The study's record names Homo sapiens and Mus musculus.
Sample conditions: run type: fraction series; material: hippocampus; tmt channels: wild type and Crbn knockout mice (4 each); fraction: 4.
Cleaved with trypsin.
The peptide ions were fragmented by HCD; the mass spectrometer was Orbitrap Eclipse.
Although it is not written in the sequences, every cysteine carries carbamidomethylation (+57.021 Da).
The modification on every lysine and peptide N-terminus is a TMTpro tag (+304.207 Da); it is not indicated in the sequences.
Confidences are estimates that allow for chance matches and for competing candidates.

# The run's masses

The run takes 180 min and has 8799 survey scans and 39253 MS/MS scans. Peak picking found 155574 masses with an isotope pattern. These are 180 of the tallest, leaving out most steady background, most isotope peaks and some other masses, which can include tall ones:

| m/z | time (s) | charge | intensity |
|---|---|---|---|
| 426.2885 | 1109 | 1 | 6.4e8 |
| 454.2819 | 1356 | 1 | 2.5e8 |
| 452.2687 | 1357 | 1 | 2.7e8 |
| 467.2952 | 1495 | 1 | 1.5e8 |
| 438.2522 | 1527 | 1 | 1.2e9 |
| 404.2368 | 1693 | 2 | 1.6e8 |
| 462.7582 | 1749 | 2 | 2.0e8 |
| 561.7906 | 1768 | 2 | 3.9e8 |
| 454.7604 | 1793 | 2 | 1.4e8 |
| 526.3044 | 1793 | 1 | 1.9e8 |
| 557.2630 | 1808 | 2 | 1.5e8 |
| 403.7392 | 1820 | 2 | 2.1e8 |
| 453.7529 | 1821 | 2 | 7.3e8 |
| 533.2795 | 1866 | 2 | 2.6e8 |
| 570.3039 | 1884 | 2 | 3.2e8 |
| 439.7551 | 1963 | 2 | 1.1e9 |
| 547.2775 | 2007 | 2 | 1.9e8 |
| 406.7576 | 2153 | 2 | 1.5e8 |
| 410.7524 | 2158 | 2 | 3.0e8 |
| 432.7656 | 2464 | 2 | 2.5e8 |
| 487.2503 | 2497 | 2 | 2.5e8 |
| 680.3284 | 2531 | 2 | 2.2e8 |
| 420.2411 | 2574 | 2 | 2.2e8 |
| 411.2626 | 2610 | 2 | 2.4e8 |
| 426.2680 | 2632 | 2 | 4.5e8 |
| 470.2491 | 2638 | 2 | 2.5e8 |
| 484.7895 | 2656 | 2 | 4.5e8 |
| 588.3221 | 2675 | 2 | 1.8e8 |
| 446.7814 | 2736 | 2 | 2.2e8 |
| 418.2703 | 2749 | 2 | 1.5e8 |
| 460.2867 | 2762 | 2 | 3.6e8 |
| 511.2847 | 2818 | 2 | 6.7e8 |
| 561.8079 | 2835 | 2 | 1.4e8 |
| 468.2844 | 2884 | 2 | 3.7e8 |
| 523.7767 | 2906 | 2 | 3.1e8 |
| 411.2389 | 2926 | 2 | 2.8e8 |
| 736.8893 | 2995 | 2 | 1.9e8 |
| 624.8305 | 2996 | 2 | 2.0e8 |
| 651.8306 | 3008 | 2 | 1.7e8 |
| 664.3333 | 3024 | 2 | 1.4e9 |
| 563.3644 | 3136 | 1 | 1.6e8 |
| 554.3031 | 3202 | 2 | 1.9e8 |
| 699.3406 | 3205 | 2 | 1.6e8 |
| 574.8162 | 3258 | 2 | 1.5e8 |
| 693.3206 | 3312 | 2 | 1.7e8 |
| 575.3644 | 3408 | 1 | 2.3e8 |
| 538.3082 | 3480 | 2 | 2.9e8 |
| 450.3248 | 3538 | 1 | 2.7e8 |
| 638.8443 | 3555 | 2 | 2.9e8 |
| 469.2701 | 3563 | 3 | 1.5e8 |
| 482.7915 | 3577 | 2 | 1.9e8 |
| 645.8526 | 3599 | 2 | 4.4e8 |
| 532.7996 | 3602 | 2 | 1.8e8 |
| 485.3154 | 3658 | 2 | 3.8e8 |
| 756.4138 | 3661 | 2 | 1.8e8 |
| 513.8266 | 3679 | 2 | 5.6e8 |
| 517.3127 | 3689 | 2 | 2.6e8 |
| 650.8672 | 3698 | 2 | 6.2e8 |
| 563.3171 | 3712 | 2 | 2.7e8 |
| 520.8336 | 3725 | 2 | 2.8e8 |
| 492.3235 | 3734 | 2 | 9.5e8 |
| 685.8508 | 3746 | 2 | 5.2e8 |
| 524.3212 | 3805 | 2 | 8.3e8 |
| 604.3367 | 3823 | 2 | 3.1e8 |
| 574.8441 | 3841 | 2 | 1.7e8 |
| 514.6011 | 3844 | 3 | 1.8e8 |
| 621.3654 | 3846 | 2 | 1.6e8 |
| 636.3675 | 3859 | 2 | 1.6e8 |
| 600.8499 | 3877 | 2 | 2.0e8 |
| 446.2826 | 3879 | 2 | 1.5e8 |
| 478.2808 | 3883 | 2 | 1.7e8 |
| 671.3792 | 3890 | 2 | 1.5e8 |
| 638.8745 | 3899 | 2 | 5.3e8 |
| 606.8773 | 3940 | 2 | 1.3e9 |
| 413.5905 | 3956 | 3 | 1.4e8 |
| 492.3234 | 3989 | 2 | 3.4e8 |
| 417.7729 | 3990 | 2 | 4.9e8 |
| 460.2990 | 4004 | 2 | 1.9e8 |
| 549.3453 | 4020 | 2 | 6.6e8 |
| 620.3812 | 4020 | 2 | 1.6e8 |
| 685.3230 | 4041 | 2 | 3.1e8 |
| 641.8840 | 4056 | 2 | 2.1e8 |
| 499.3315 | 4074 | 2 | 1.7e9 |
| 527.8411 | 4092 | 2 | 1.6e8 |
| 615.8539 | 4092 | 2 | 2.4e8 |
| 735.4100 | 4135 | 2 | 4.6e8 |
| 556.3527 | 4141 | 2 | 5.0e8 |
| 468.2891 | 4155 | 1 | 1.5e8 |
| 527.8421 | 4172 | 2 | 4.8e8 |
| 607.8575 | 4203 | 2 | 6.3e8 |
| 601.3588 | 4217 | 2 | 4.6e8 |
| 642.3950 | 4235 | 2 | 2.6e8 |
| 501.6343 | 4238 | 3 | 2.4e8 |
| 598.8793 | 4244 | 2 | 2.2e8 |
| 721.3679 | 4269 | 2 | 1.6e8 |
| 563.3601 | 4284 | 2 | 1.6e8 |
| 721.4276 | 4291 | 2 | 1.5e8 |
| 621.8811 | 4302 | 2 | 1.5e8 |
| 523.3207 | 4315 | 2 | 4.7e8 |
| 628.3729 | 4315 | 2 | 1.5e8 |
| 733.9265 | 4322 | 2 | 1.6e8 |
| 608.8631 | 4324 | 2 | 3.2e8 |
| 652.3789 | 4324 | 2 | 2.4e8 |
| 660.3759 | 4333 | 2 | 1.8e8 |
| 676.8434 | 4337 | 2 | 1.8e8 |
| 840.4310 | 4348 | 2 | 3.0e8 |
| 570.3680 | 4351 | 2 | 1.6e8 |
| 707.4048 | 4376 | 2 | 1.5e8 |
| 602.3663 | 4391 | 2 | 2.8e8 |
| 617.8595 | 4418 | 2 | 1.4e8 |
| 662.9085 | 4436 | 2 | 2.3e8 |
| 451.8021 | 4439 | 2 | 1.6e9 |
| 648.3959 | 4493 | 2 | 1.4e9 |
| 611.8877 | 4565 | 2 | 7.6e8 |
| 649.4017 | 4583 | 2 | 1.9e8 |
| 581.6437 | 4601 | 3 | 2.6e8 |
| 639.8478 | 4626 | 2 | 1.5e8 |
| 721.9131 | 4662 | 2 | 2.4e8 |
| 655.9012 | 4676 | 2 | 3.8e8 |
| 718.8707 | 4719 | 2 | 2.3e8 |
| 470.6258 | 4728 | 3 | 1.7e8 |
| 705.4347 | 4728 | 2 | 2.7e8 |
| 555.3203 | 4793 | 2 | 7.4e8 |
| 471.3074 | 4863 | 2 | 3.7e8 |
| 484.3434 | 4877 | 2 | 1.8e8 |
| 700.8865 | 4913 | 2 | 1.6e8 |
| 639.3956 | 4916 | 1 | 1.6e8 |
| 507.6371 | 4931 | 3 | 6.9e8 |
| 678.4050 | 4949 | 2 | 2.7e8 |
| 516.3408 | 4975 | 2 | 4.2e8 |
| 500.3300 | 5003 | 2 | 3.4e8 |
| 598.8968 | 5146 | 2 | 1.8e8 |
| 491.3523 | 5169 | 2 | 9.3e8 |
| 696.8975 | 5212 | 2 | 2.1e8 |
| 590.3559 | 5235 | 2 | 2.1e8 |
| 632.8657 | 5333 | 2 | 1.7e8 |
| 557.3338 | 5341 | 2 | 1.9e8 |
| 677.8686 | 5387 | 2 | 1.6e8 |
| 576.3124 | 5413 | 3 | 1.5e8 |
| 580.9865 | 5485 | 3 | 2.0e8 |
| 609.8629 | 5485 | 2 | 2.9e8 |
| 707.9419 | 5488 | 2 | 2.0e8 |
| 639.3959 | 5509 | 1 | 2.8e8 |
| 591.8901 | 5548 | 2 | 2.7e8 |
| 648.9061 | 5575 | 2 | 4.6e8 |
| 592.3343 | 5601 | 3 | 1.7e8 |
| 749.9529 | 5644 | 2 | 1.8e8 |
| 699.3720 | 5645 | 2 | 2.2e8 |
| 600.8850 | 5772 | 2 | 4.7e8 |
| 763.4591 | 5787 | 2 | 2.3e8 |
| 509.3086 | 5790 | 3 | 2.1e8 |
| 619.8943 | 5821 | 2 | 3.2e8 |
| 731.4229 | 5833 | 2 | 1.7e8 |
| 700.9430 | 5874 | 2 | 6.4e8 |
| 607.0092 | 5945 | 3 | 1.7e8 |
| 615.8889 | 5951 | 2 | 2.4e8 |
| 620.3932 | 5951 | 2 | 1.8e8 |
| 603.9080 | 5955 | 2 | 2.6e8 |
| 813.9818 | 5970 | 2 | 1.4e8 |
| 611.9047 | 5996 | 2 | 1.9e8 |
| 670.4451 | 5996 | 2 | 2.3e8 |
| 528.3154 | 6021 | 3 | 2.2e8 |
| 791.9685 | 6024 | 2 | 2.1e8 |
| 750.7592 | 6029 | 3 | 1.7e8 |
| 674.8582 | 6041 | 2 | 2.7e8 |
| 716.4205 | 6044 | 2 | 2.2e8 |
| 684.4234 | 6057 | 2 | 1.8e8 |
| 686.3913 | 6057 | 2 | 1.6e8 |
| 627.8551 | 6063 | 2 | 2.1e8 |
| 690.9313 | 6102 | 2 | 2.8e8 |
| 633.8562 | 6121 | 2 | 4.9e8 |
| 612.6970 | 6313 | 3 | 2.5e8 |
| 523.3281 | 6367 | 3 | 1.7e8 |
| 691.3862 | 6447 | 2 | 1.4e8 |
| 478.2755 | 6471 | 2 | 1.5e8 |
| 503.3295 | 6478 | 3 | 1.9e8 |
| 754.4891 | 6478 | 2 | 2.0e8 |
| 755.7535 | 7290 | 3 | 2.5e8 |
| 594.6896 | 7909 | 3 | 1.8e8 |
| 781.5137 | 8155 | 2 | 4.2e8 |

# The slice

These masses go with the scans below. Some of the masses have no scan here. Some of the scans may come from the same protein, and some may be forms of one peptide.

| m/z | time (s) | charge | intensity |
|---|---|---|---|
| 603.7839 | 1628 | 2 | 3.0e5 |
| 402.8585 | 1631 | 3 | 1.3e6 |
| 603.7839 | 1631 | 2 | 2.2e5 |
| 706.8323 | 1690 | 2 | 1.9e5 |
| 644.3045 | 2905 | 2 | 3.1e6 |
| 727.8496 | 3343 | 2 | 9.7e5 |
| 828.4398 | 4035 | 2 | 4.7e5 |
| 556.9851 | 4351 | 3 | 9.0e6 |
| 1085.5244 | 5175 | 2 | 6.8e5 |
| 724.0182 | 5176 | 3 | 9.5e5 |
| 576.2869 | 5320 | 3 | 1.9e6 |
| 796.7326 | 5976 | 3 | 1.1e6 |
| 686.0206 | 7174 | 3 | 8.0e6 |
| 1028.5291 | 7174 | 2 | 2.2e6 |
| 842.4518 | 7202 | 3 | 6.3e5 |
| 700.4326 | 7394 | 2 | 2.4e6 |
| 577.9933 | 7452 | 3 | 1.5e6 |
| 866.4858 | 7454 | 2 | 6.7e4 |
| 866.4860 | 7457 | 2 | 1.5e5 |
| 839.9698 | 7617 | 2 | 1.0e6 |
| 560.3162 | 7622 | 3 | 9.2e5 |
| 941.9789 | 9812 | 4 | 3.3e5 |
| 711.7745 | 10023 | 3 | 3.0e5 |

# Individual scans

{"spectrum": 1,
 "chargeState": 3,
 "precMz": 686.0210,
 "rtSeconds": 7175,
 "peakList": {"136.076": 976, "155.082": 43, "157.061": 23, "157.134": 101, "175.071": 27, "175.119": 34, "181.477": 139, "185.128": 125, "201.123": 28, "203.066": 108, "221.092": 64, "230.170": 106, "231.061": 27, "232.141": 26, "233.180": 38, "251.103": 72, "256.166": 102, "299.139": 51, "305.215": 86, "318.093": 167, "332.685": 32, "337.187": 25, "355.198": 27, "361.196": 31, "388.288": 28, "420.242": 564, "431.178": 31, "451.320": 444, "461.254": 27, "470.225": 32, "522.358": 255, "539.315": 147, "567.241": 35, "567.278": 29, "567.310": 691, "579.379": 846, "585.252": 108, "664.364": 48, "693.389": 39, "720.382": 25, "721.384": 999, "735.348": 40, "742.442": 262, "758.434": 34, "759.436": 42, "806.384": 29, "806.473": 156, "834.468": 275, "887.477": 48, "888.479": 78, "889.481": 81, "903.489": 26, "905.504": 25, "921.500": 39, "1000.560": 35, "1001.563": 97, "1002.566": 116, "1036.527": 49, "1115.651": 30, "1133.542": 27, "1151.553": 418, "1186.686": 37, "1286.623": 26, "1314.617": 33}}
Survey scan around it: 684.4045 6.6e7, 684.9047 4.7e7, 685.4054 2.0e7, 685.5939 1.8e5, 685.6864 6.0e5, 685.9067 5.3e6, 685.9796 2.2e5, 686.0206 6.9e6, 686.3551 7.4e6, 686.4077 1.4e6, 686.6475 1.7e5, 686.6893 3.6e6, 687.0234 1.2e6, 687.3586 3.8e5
Fragment annotation:
Imm-Y	136.076
int PG	155.082
int SD-CO	175.071
int LS	201.123
int SD	203.066
int YG	221.092
int DD	231.061
tag ion	305.215
int SDD	318.093
int PGLS	355.198
b1	420.242
int LSDD	431.178
y1	451.320
int PGLSD	470.225
y2	522.358
a2	539.315
b2	567.310
y3	579.379
int PGLSDD	585.252
b3	664.364
a4	693.389
b4	721.384
y4	742.442
a5	806.473
b5	834.468
y5-NH3	888.479
y5-NH3 iso1	889.481
b6-H2O	903.489
y5	905.504
b6	921.500
b7	1036.527
b8-H2O	1133.542
b8	1151.553
a9	1286.623
b9	1314.617
Suggested sequence: DFPGLSDDYYGAK
Confidence: 99%
From: Disks large homolog 3 (Dlg3, P70175)

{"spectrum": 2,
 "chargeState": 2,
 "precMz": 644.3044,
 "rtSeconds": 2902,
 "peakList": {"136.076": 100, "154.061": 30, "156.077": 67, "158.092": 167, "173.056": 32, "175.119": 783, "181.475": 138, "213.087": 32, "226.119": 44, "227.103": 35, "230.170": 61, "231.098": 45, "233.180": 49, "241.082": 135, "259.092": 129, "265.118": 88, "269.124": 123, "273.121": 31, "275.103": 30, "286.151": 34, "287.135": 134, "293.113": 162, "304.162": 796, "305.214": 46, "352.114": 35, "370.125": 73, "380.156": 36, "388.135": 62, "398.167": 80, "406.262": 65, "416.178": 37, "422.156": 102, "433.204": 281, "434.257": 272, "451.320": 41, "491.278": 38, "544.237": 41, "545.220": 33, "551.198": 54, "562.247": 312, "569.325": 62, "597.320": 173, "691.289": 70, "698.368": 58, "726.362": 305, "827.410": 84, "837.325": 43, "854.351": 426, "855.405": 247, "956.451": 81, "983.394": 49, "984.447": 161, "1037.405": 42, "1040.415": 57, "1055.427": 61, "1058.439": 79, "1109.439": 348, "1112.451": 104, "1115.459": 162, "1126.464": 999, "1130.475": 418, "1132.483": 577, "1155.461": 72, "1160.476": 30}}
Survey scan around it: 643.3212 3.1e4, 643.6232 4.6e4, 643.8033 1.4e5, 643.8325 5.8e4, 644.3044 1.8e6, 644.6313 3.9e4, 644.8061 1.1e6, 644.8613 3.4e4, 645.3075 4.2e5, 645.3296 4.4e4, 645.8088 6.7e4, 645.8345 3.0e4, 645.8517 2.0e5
Fragment annotation:
Imm-Y	136.076
y1-NH3	158.092
y1	175.119
int EE-CO	231.098
int EE-H2O	241.082
int EE	259.092
int YE-CO	265.118
int YE-H2O	275.103
y2-H2O	286.151
y2-NH3	287.135
int YE	293.113
y2	304.162
tag ion	305.214
int EEE-H2O	370.125
int EEE	388.135
a1	406.262
y3-NH3	416.178
int YEE	422.156
y3	433.204
b1	434.257
y4-H2O	544.237
y4-NH3	545.220
int YEEE	551.198
y4	562.247
a2	569.325
b2	597.320
y5	691.289
a3	698.368
b3	726.362
a4	827.410
y6-NH3	837.325
y6	854.351
b4	855.405
a5	956.451
b5	984.447
Suggested sequence: EYEEEER
Confidence: 99%
From: Hsp90 co-chaperone Cdc37 (Cdc37, Q61081)

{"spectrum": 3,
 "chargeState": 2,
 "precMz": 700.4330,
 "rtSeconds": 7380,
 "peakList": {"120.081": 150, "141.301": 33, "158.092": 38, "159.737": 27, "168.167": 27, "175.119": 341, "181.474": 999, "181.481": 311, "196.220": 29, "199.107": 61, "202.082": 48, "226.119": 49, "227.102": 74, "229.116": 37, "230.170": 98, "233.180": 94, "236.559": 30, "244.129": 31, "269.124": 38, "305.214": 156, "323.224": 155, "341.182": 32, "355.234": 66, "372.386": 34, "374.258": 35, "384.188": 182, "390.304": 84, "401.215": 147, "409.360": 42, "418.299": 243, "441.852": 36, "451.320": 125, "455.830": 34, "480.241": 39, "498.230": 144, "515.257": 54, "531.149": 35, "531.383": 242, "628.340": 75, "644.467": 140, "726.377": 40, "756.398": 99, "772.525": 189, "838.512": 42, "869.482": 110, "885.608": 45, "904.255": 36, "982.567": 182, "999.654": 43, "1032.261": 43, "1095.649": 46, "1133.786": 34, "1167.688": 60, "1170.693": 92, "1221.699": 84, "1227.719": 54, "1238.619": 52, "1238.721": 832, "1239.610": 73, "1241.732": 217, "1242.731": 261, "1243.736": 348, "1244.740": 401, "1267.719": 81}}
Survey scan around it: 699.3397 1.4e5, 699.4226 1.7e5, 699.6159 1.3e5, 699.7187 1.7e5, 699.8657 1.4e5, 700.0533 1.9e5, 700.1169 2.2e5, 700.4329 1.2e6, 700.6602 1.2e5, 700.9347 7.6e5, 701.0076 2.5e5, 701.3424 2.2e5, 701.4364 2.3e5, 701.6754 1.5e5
Fragment annotation:
y1-NH3	158.092
y1	175.119
tag ion	305.214
int LLQ	355.234
y3-NH3	384.188
a1	390.304
y3	401.215
b1	418.299
y4-NH3	498.230
y4	515.257
b2	531.383
y5	628.340
b3	644.467
y6	756.398
b4	772.525
y7	869.482
b5	885.608
y8	982.567
b6	999.654
Suggested sequence: LLLQINPER
Confidence: 99%
From: Huntingtin (Htt, P42859)

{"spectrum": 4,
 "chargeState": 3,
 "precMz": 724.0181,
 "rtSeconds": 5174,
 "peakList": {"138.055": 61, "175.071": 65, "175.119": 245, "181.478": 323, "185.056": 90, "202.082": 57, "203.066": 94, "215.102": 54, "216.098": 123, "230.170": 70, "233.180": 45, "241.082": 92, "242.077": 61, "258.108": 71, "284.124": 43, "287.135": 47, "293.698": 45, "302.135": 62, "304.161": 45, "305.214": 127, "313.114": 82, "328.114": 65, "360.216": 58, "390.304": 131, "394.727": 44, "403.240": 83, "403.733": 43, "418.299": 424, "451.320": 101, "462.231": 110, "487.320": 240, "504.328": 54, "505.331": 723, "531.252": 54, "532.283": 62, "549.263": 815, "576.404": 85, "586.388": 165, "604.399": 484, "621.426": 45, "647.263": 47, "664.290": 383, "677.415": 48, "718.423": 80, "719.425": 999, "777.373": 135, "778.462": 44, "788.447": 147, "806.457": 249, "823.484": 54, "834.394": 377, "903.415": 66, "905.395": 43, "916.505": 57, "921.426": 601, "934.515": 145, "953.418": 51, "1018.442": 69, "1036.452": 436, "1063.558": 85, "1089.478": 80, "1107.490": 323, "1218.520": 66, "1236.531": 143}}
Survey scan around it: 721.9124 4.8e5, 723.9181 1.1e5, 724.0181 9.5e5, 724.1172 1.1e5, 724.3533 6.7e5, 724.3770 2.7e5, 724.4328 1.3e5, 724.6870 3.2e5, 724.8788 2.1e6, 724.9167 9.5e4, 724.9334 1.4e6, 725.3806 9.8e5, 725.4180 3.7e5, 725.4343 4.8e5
Fragment annotation:
int DS-CO	175.071
y1	175.119
int DS-H2O	185.056
int DS	203.066
int VD	215.102
int SQ	216.098
int QE	258.108
int SVD-H2O	284.124
y2-NH3	287.135
int SVD	302.135
y2	304.161
tag ion	305.214
a1	390.304
b1	418.299
y4	462.231
b2-H2O	487.320
b2	505.331
y5-H2O	531.252
y5	549.263
a3	576.404
b3-H2O	586.388
b3	604.399
y6-NH3	647.263
y6	664.290
b4	719.425
y7	777.373
a5	778.462
b5-H2O	788.447
b5	806.457
y8	834.394
y9-H2O	903.415
b6-H2O	916.505
y9	921.426
b6	934.515
y10-H2O	1018.442
y10	1036.452
b7	1063.558
y11-H2O	1089.478
y11	1107.490
y12-H2O	1218.520
y12	1236.531
Suggested sequence: LSVDSQEADSGLDSGTER
Confidence: 99%
From: Rho guanine nucleotide exchange factor 11 (Arhgef11, Q68FM7)

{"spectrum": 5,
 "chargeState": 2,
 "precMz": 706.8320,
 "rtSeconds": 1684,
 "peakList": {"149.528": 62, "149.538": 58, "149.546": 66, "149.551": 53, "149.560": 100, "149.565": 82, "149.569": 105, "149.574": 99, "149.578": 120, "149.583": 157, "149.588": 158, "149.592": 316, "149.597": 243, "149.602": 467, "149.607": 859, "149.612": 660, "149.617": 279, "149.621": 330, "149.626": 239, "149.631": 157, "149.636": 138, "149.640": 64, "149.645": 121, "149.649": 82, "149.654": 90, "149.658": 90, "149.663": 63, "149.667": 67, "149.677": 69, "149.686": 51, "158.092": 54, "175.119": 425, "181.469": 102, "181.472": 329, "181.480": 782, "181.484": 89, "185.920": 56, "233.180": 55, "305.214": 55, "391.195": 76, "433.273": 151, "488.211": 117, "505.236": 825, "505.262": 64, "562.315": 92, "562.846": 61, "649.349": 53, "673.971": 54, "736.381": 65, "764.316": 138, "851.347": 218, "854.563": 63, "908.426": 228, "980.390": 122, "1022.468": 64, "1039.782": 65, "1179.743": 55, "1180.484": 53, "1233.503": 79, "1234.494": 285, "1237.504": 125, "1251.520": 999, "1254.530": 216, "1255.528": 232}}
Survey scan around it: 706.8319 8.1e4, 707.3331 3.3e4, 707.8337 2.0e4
Fragment annotation:
y1-NH3	158.092
y1	175.119
tag ion	305.214
y3	391.195
b1	433.273
y4-NH3	488.211
y4	505.236
b2	562.315
b3	649.349
b4	736.381
y7	764.316
y8	851.347
b6	908.426
y9	980.390
b7	1022.468
Suggested sequence: QESSGDNSER
Confidence: 99%
From: Protein prune homolog 2 (Prune2, Q52KR3)

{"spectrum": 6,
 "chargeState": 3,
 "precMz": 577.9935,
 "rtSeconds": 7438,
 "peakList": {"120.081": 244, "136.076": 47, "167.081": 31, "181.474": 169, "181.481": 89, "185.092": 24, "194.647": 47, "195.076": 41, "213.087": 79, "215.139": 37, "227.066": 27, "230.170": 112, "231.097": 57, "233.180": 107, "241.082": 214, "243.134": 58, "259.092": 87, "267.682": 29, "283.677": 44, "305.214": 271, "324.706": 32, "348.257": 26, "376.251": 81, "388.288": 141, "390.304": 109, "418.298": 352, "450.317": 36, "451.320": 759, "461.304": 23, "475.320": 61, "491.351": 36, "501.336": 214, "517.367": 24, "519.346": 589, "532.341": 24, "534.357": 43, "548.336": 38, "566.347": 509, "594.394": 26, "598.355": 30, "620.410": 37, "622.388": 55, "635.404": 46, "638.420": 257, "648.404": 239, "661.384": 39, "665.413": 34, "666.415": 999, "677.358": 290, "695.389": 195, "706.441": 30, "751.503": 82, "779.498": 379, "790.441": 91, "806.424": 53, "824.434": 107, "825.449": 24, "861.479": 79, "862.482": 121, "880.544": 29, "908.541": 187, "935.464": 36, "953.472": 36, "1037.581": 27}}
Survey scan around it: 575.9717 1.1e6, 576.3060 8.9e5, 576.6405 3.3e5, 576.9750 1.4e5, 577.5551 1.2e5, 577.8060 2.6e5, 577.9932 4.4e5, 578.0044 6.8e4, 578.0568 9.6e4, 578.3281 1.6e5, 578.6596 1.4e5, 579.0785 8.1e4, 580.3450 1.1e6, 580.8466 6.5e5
Fragment annotation:
Imm-F	120.081
int LE-CO	215.139
int EE-CO	231.097
int EE-H2O	241.082
int LE	243.134
int EE	259.092
y2^2	283.677
tag ion	305.214
a1	390.304
b1	418.298
y1	451.320
a2	491.351
b2-H2O	501.336
b2	519.346
y2-H2O	548.336
y2	566.347
a3	638.420
b3-H2O	648.404
b3	666.415
y3	695.389
a4	751.503
b4	779.498
y4-H2O	806.424
y4	824.434
a5	880.544
b5	908.541
y5-H2O	935.464
y5	953.472
b6	1037.581
Suggested sequence: LTFLEEEDK
Confidence: 99%
From: Dipeptidyl peptidase 3 (Dpp3, Q99KK7)

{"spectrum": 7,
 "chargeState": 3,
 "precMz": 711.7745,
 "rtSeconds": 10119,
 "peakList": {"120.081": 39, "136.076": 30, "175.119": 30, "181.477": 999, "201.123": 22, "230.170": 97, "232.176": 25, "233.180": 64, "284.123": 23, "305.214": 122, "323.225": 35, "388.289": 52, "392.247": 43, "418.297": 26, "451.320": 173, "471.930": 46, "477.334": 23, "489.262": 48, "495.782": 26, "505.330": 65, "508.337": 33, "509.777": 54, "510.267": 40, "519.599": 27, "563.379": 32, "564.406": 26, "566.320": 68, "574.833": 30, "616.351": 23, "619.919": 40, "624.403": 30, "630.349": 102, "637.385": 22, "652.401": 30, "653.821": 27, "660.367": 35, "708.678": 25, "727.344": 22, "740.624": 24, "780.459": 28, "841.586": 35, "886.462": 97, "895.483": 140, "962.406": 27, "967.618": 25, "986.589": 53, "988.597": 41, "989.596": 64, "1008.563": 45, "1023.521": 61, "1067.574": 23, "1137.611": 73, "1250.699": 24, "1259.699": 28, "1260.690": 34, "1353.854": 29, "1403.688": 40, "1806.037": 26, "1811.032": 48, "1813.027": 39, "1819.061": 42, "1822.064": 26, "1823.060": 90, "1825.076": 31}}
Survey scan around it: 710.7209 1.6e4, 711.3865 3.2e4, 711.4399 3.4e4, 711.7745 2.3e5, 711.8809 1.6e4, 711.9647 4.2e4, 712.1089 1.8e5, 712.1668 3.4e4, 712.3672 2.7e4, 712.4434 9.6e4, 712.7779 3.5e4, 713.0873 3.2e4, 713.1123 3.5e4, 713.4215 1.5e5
Fragment annotation:
Imm-F	120.081
tag ion	305.214
b1	392.247
y1	451.320
a2	477.334
b2	505.330
y4^2	563.379
y5^2	619.919
a3	624.403
b3	652.401
b4	780.459
b5	895.483
b6	1008.563
b7	1137.611
b8	1250.699
y6	1353.854
Suggested sequence: SLFQDLELKK
Confidence: 99%
From: Glutamate receptor 2 (Gria2, P23819)

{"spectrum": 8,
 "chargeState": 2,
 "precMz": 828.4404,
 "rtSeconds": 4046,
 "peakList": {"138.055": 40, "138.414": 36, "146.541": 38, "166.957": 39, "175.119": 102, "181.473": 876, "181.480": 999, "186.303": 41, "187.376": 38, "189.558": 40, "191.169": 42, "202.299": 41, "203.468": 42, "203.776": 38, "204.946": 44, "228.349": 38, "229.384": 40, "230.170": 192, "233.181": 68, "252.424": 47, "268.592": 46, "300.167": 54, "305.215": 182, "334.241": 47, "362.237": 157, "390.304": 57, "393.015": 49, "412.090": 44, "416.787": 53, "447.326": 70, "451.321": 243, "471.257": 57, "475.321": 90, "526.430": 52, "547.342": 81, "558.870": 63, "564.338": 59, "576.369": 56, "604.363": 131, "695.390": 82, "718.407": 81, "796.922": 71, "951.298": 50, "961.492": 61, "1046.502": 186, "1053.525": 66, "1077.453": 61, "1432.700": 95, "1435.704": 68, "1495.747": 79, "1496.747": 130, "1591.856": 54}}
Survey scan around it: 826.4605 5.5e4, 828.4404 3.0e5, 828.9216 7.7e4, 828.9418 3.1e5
Fragment annotation:
tag ion	305.215
a1	334.241
b1	362.237
a2	447.326
y1	451.321
b2	475.321
a3	576.369
b3	604.363
y3	695.390
b4	718.407
b6	961.492
Suggested sequence: GLENQDEDK
Confidence: 98%
From: Centrosomal protein of 97 kDa (Cep97, Q9CZ62)

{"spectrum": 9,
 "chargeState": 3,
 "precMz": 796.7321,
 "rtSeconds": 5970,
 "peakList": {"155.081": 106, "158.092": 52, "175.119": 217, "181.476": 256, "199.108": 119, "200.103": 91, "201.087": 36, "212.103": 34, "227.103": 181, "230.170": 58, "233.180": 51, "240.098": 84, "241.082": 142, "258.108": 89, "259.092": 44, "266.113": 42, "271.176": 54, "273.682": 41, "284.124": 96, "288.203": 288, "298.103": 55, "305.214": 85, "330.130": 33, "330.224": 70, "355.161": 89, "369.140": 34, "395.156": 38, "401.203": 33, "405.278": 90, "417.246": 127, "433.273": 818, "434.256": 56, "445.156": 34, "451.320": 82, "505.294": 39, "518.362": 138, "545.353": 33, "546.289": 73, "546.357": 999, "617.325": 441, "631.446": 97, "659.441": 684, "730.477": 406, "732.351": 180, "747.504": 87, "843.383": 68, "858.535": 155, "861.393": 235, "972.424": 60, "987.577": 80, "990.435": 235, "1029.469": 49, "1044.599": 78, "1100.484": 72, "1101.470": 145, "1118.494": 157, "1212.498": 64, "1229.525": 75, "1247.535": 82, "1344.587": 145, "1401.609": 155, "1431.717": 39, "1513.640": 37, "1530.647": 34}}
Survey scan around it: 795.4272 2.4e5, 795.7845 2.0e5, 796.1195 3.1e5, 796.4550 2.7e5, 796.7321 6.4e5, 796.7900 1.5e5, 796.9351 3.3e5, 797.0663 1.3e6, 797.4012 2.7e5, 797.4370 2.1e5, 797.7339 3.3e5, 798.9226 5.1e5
Fragment annotation:
int GP	155.081
y1-NH3	158.092
y1	175.119
int PE-CO	199.108
int AQ	200.103
int AE	201.087
int PE	227.103
int QE-H2O	240.098
int EE-H2O	241.082
int QE	258.108
int EE	259.092
int EGP-H2O	266.113
y2-NH3	271.176
int EGP	284.124
y2	288.203
tag ion	305.214
int AEE	330.130
int PEQ	355.161
a1	405.278
y3	417.246
b1	433.273
int EEDA	445.156
a2	518.362
y4	546.289
b2	546.357
y5	617.325
a3	631.446
b3	659.441
b4	730.477
y6	732.351
y7-H2O	843.383
b5	858.535
y7	861.393
y8-H2O	972.424
b6	987.577
y8	990.435
b7	1044.599
y9-H2O	1100.484
y9-NH3	1101.470
y9	1118.494
y10-H2O	1229.525
y10	1247.535
y11	1344.587
y12	1401.609
y13	1530.647
Suggested sequence: QLLAQEGPEQEEDAEELR
Confidence: 99%
From: Rho guanine nucleotide exchange factor 11 (Arhgef11, Q68FM7)

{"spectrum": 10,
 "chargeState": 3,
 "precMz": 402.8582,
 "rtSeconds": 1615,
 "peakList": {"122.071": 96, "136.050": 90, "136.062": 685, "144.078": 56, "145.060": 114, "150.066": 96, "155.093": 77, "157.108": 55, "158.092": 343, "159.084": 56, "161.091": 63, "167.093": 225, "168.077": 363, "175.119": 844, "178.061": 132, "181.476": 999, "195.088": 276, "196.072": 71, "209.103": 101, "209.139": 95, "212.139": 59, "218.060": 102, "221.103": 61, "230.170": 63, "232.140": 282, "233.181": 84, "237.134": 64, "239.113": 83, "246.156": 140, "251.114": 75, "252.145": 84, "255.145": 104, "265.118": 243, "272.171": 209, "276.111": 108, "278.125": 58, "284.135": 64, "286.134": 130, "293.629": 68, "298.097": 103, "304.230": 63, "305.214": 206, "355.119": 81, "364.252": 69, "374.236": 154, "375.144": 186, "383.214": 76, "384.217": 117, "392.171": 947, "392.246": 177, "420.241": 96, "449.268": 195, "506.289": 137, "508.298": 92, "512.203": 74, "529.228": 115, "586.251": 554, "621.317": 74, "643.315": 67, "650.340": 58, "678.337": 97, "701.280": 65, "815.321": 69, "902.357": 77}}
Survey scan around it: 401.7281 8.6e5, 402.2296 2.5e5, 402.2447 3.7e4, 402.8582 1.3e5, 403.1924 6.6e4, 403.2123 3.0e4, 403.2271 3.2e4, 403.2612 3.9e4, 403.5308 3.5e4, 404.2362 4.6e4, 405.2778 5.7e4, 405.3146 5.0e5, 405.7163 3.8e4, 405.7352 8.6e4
Fragment annotation:
y1-H2O	157.108
y1-NH3	158.092
int GH-CO	167.093
y1	175.119
int GH	195.088
int CG	218.060
y2	232.140
y4^2	265.118
y5^2	293.629
int HC	298.097
tag ion	305.214
int GHC	355.119
a1	364.252
y3-NH3	375.144
y3	392.171
b1	392.246
b2	449.268
b3	506.289
y4-NH3	512.203
y4	529.228
y5	586.251
b4	621.317
a5	650.340
b5	678.337
y6	701.280
y8	815.321
Suggested sequence: SGGDGHCGR
Confidence: 99%
From: Ubiquitin-like modifier-activating enzyme 5 (Uba5, Q8VE47)

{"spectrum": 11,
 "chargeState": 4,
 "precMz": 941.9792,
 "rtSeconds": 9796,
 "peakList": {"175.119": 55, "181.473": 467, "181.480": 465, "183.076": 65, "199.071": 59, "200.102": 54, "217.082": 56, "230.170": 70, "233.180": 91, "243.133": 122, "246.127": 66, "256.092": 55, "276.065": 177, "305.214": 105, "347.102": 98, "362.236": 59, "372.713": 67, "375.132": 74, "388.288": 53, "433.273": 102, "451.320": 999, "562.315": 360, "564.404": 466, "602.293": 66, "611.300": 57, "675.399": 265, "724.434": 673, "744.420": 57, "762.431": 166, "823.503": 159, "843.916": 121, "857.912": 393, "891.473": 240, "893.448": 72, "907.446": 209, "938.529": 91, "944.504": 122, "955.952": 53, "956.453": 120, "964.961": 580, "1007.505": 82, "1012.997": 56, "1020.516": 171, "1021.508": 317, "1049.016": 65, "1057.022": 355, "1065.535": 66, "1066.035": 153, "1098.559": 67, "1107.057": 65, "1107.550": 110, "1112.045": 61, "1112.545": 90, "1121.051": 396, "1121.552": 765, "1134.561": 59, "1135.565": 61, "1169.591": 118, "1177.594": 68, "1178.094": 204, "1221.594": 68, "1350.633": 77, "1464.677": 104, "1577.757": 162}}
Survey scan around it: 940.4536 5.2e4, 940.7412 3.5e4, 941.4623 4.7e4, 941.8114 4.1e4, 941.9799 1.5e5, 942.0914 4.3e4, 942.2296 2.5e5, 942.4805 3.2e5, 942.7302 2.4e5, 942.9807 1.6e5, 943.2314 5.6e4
Fragment annotation:
int SE-H2O	199.071
int AQ	200.102
int SE	217.082
int EI	243.133
int CD	276.065
tag ion	305.214
int ACD	347.102
b1	362.236
int CDV	375.132
b2	433.273
y1	451.320
b3	562.315
y2	564.404
b4	675.399
y3	724.434
b5-H2O	744.420
b5	762.431
y4	823.503
b14^2	857.912
b6	891.473
b15^2	907.446
y5	938.529
b16-H2O^2	955.952
b16-NH3^2	956.453
b16^2	964.961
b17-NH3^2	1012.997
b7	1020.516
b17^2	1021.508
b18^2	1057.022
y6	1098.559
b19-H2O^2	1112.045
b19-NH3^2	1112.545
b19^2	1121.051
b19^2 iso1	1121.552
b8	1134.561
b8 iso1	1135.565
y7	1169.591
b20^2	1177.594
b9	1221.594
b10	1350.633
b12	1464.677
b13	1577.757
Suggested sequence: GAEISEENSEGGLHVDLAQIIEACDVCLK
Confidence: 50%
Could also be: GAELSEENSEGGLHVDLAQIIEACDVCLK [50%]
From: Eukaryotic translation initiation factor 3 subunit M (Eif3m, Q99JX4)

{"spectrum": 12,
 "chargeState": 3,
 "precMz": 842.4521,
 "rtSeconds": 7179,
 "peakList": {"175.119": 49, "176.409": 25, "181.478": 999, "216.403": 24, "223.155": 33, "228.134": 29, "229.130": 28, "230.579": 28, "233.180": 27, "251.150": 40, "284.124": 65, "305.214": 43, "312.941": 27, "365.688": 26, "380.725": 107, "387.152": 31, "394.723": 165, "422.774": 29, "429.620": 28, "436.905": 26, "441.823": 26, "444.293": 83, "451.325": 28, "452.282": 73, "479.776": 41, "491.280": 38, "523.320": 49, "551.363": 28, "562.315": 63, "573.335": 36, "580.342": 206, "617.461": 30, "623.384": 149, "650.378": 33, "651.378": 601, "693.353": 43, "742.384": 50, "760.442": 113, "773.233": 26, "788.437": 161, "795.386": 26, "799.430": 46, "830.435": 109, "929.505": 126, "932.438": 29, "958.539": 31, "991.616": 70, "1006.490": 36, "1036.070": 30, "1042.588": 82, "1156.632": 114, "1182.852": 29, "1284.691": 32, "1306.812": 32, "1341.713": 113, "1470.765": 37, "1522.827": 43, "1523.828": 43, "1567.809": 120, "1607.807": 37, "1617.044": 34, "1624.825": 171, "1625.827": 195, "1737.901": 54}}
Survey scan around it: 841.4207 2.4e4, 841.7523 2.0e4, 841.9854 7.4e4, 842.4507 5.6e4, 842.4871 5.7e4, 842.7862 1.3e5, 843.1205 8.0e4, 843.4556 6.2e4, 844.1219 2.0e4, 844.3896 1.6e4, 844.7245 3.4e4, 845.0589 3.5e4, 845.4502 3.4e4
Fragment annotation:
y1	175.119
int HL-CO	223.155
int NL	228.134
y2-NH3	229.130
int HL	251.150
int GPE	284.124
tag ion	305.214
int QEE	387.152
b5^2	394.723
y4	444.293
b1	452.282
b7^2	479.776
b2	523.320
y5	573.335
b3	580.342
a4	623.384
b4	651.378
b12^2	742.384
a5	760.442
b5	788.437
y7	830.435
y8	929.505
b7	958.539
y9	1042.588
y10	1156.632
y11	1284.691
y12	1341.713
y13	1470.765
y14	1567.809
y15-NH3	1607.807
y15	1624.825
y15 iso1	1625.827
y16	1737.901
Suggested sequence: FAGAHLGPEGQNLVQEEVVAR
Confidence: 99%
From: tRNA-dihydrouridine(47) synthase [NAD(P)(+)]-like (Dus3l, Q91XI1)

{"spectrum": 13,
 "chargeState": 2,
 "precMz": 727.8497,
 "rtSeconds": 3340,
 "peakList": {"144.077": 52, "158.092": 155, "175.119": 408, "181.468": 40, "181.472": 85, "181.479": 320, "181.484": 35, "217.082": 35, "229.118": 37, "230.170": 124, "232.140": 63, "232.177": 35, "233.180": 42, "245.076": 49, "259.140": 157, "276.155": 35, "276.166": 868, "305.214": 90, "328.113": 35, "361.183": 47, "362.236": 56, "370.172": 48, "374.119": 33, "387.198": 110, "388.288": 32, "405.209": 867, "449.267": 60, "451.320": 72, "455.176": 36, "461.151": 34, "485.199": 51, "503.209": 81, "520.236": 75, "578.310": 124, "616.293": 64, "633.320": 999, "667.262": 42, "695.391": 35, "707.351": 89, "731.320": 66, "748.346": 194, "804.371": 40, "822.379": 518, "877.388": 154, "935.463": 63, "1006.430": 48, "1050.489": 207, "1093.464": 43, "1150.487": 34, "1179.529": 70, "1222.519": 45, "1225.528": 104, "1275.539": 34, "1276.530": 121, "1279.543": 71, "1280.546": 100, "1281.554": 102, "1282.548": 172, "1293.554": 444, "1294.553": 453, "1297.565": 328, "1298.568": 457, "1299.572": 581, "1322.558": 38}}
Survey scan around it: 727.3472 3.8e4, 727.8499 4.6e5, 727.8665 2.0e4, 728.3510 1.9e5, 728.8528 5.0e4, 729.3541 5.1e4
Fragment annotation:
y1-NH3	158.092
y1	175.119
int SE	217.082
int N(deam)L	229.118
int EN(deam)	245.076
y2-NH3	259.140
y2	276.166
tag ion	305.214
b1	362.236
int EEN(deam)	374.119
y3-H2O	387.198
y3	405.209
b2	449.267
int SEEN(deam)	461.151
y4-NH3	503.209
y4	520.236
b3	578.310
y5-NH3	616.293
y5	633.320
b4	707.351
y6-NH3	731.320
y6	748.346
b5-H2O	804.371
b5	822.379
y7	877.388
b6	935.463
y8	1006.430
b7	1050.489
y9	1093.464
b8	1179.529
Suggested sequence: GSEEN(deam)LDETR
Confidence: 99%
From: Alpha-adducin (Add1, Q9QYC0)

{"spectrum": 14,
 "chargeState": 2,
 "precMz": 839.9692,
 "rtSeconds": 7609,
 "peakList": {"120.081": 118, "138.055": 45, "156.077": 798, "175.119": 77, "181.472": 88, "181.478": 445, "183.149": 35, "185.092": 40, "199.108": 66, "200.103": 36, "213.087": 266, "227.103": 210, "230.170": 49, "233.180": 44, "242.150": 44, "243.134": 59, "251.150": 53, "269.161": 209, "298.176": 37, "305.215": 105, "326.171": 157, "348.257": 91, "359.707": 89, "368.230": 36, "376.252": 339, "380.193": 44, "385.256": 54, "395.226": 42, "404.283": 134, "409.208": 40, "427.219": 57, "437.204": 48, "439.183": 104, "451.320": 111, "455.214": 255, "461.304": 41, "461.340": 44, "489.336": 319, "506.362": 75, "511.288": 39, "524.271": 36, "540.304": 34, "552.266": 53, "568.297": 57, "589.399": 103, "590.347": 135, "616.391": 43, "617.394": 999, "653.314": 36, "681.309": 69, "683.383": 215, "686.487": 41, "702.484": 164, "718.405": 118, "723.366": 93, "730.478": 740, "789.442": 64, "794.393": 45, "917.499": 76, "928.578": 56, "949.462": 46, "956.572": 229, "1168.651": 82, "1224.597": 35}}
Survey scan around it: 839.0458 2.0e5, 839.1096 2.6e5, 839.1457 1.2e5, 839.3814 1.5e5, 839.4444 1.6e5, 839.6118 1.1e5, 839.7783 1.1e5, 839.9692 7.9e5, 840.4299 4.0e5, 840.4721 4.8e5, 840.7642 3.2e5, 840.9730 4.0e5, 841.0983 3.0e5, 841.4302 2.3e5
Fragment annotation:
y1	156.077
int PD-CO	185.092
int PE-CO	199.108
int PD	213.087
int PE	227.103
int LQ	242.150
int LE	243.134
y2-H2O	251.150
y2	269.161
tag ion	305.215
int PDL	326.171
a1	348.257
b1	376.252
y3-H2O	380.193
int PEPD	439.183
int EPDL	455.214
a2	461.340
b2	489.336
y4	511.288
int PEPDL	552.266
int PDLEI	568.297
a3	589.399
b3	617.394
int PEPDLE	681.309
a4	702.484
y6	723.366
b4	730.478
a6	928.578
y8	949.462
b6	956.572
b8	1168.651
Suggested sequence: ALQLPEPDLEIH
Confidence: 99%
From: Transmembrane protein 126A (Tmem126a, Q9D8Y1)

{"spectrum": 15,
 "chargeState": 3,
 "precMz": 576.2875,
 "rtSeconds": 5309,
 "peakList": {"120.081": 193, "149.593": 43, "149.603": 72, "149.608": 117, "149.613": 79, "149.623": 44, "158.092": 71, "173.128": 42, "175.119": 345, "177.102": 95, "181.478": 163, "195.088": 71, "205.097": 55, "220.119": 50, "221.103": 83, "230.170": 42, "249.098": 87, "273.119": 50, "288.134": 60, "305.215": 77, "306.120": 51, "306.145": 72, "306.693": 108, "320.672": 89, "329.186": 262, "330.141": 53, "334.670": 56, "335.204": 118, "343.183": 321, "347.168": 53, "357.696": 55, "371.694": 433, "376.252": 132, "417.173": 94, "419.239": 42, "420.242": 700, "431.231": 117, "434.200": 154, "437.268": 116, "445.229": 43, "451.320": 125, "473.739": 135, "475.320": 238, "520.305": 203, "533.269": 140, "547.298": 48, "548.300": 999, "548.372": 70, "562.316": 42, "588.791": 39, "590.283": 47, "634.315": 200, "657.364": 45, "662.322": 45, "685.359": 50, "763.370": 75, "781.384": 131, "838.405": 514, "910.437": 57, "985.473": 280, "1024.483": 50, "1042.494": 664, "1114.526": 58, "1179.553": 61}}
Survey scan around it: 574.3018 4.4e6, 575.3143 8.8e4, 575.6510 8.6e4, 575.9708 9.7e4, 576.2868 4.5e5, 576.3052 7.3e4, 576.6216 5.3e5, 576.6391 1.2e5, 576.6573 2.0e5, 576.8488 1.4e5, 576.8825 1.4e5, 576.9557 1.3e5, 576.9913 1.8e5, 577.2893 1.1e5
Fragment annotation:
Imm-F	120.081
y1-NH3	158.092
y1	175.119
int GF-CO	177.102
int HG	195.088
int GF	205.097
y2-NH3	273.119
int GFT-H2O	288.134
tag ion	305.215
int GFT	306.145
y3-NH3	330.141
b3-NH3^2	334.670
b3^2	343.183
y3	347.168
b4^2	371.694
y4-NH3	417.173
b1	420.242
y4	434.200
b5^2	445.229
b6^2	473.739
a2	520.305
y5	533.269
b2	548.300
b8-H2O^2	588.791
y11^2	590.283
y6	634.315
a3	657.364
b3	685.359
y7-H2O	763.370
y7	781.384
y8	838.405
y9	985.473
y10-H2O	1024.483
y10	1042.494
y11	1179.553
Suggested sequence: DQHGFGFTVSGDR
Confidence: 99%
From: Rho guanine nucleotide exchange factor 11 (Arhgef11, Q68FM7)

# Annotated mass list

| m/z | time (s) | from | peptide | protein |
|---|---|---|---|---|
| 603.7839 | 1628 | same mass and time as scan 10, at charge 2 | SGGDGHCGR | Uba5 |
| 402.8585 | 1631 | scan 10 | SGGDGHCGR | Uba5 |
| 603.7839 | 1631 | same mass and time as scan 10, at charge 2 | SGGDGHCGR | Uba5 |
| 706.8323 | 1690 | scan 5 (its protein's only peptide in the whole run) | QESSGDNSER | Prune2 (rests on one peptide) |
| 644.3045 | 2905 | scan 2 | EYEEEER | Cdc37 |
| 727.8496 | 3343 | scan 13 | GSEEN(deam)LDETR | Add1 |
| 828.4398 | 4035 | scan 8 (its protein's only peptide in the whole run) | GLENQDEDK | Cep97 (rests on one peptide) |
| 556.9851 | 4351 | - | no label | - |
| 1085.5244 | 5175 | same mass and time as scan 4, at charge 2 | LSVDSQEADSGLDSGTER | Arhgef11 |
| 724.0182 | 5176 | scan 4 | LSVDSQEADSGLDSGTER | Arhgef11 |
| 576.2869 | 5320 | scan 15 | DQHGFGFTVSGDR | Arhgef11 |
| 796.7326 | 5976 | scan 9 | QLLAQEGPEQEEDAEELR | Arhgef11 |
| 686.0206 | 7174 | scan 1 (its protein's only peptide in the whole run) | DFPGLSDDYYGAK | Dlg3 (rests on one peptide) |
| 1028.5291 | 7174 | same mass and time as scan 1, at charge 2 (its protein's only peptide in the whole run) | DFPGLSDDYYGAK | Dlg3 (rests on one peptide) |
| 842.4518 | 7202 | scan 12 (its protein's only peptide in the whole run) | FAGAHLGPEGQNLVQEEVVAR | Dus3l (rests on one peptide) |
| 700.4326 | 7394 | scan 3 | LLLQINPER | Htt |
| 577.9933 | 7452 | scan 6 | LTFLEEEDK | Dpp3 |
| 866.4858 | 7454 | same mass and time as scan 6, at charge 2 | LTFLEEEDK | Dpp3 |
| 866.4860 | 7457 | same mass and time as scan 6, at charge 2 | LTFLEEEDK | Dpp3 |
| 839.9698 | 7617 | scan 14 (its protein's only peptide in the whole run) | ALQLPEPDLEIH | Tmem126a (rests on one peptide) |
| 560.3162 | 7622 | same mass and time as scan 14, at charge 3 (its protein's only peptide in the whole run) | ALQLPEPDLEIH | Tmem126a (rests on one peptide) |
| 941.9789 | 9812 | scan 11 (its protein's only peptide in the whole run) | GAEISEENSEGGLHVDLAQIIEACDVCLK (I or L uncertain) | Eif3m (rests on one peptide) |
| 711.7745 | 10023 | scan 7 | SLFQDLELKK | Gria2 |

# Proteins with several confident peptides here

- Scans 4, 9 and 15: 3 peptides of Rho guanine nucleotide exchange factor 11 (Arhgef11, Q68FM7). These scans cover residues 53-65, 252-269 and 1173-1190 of its 1552 residues.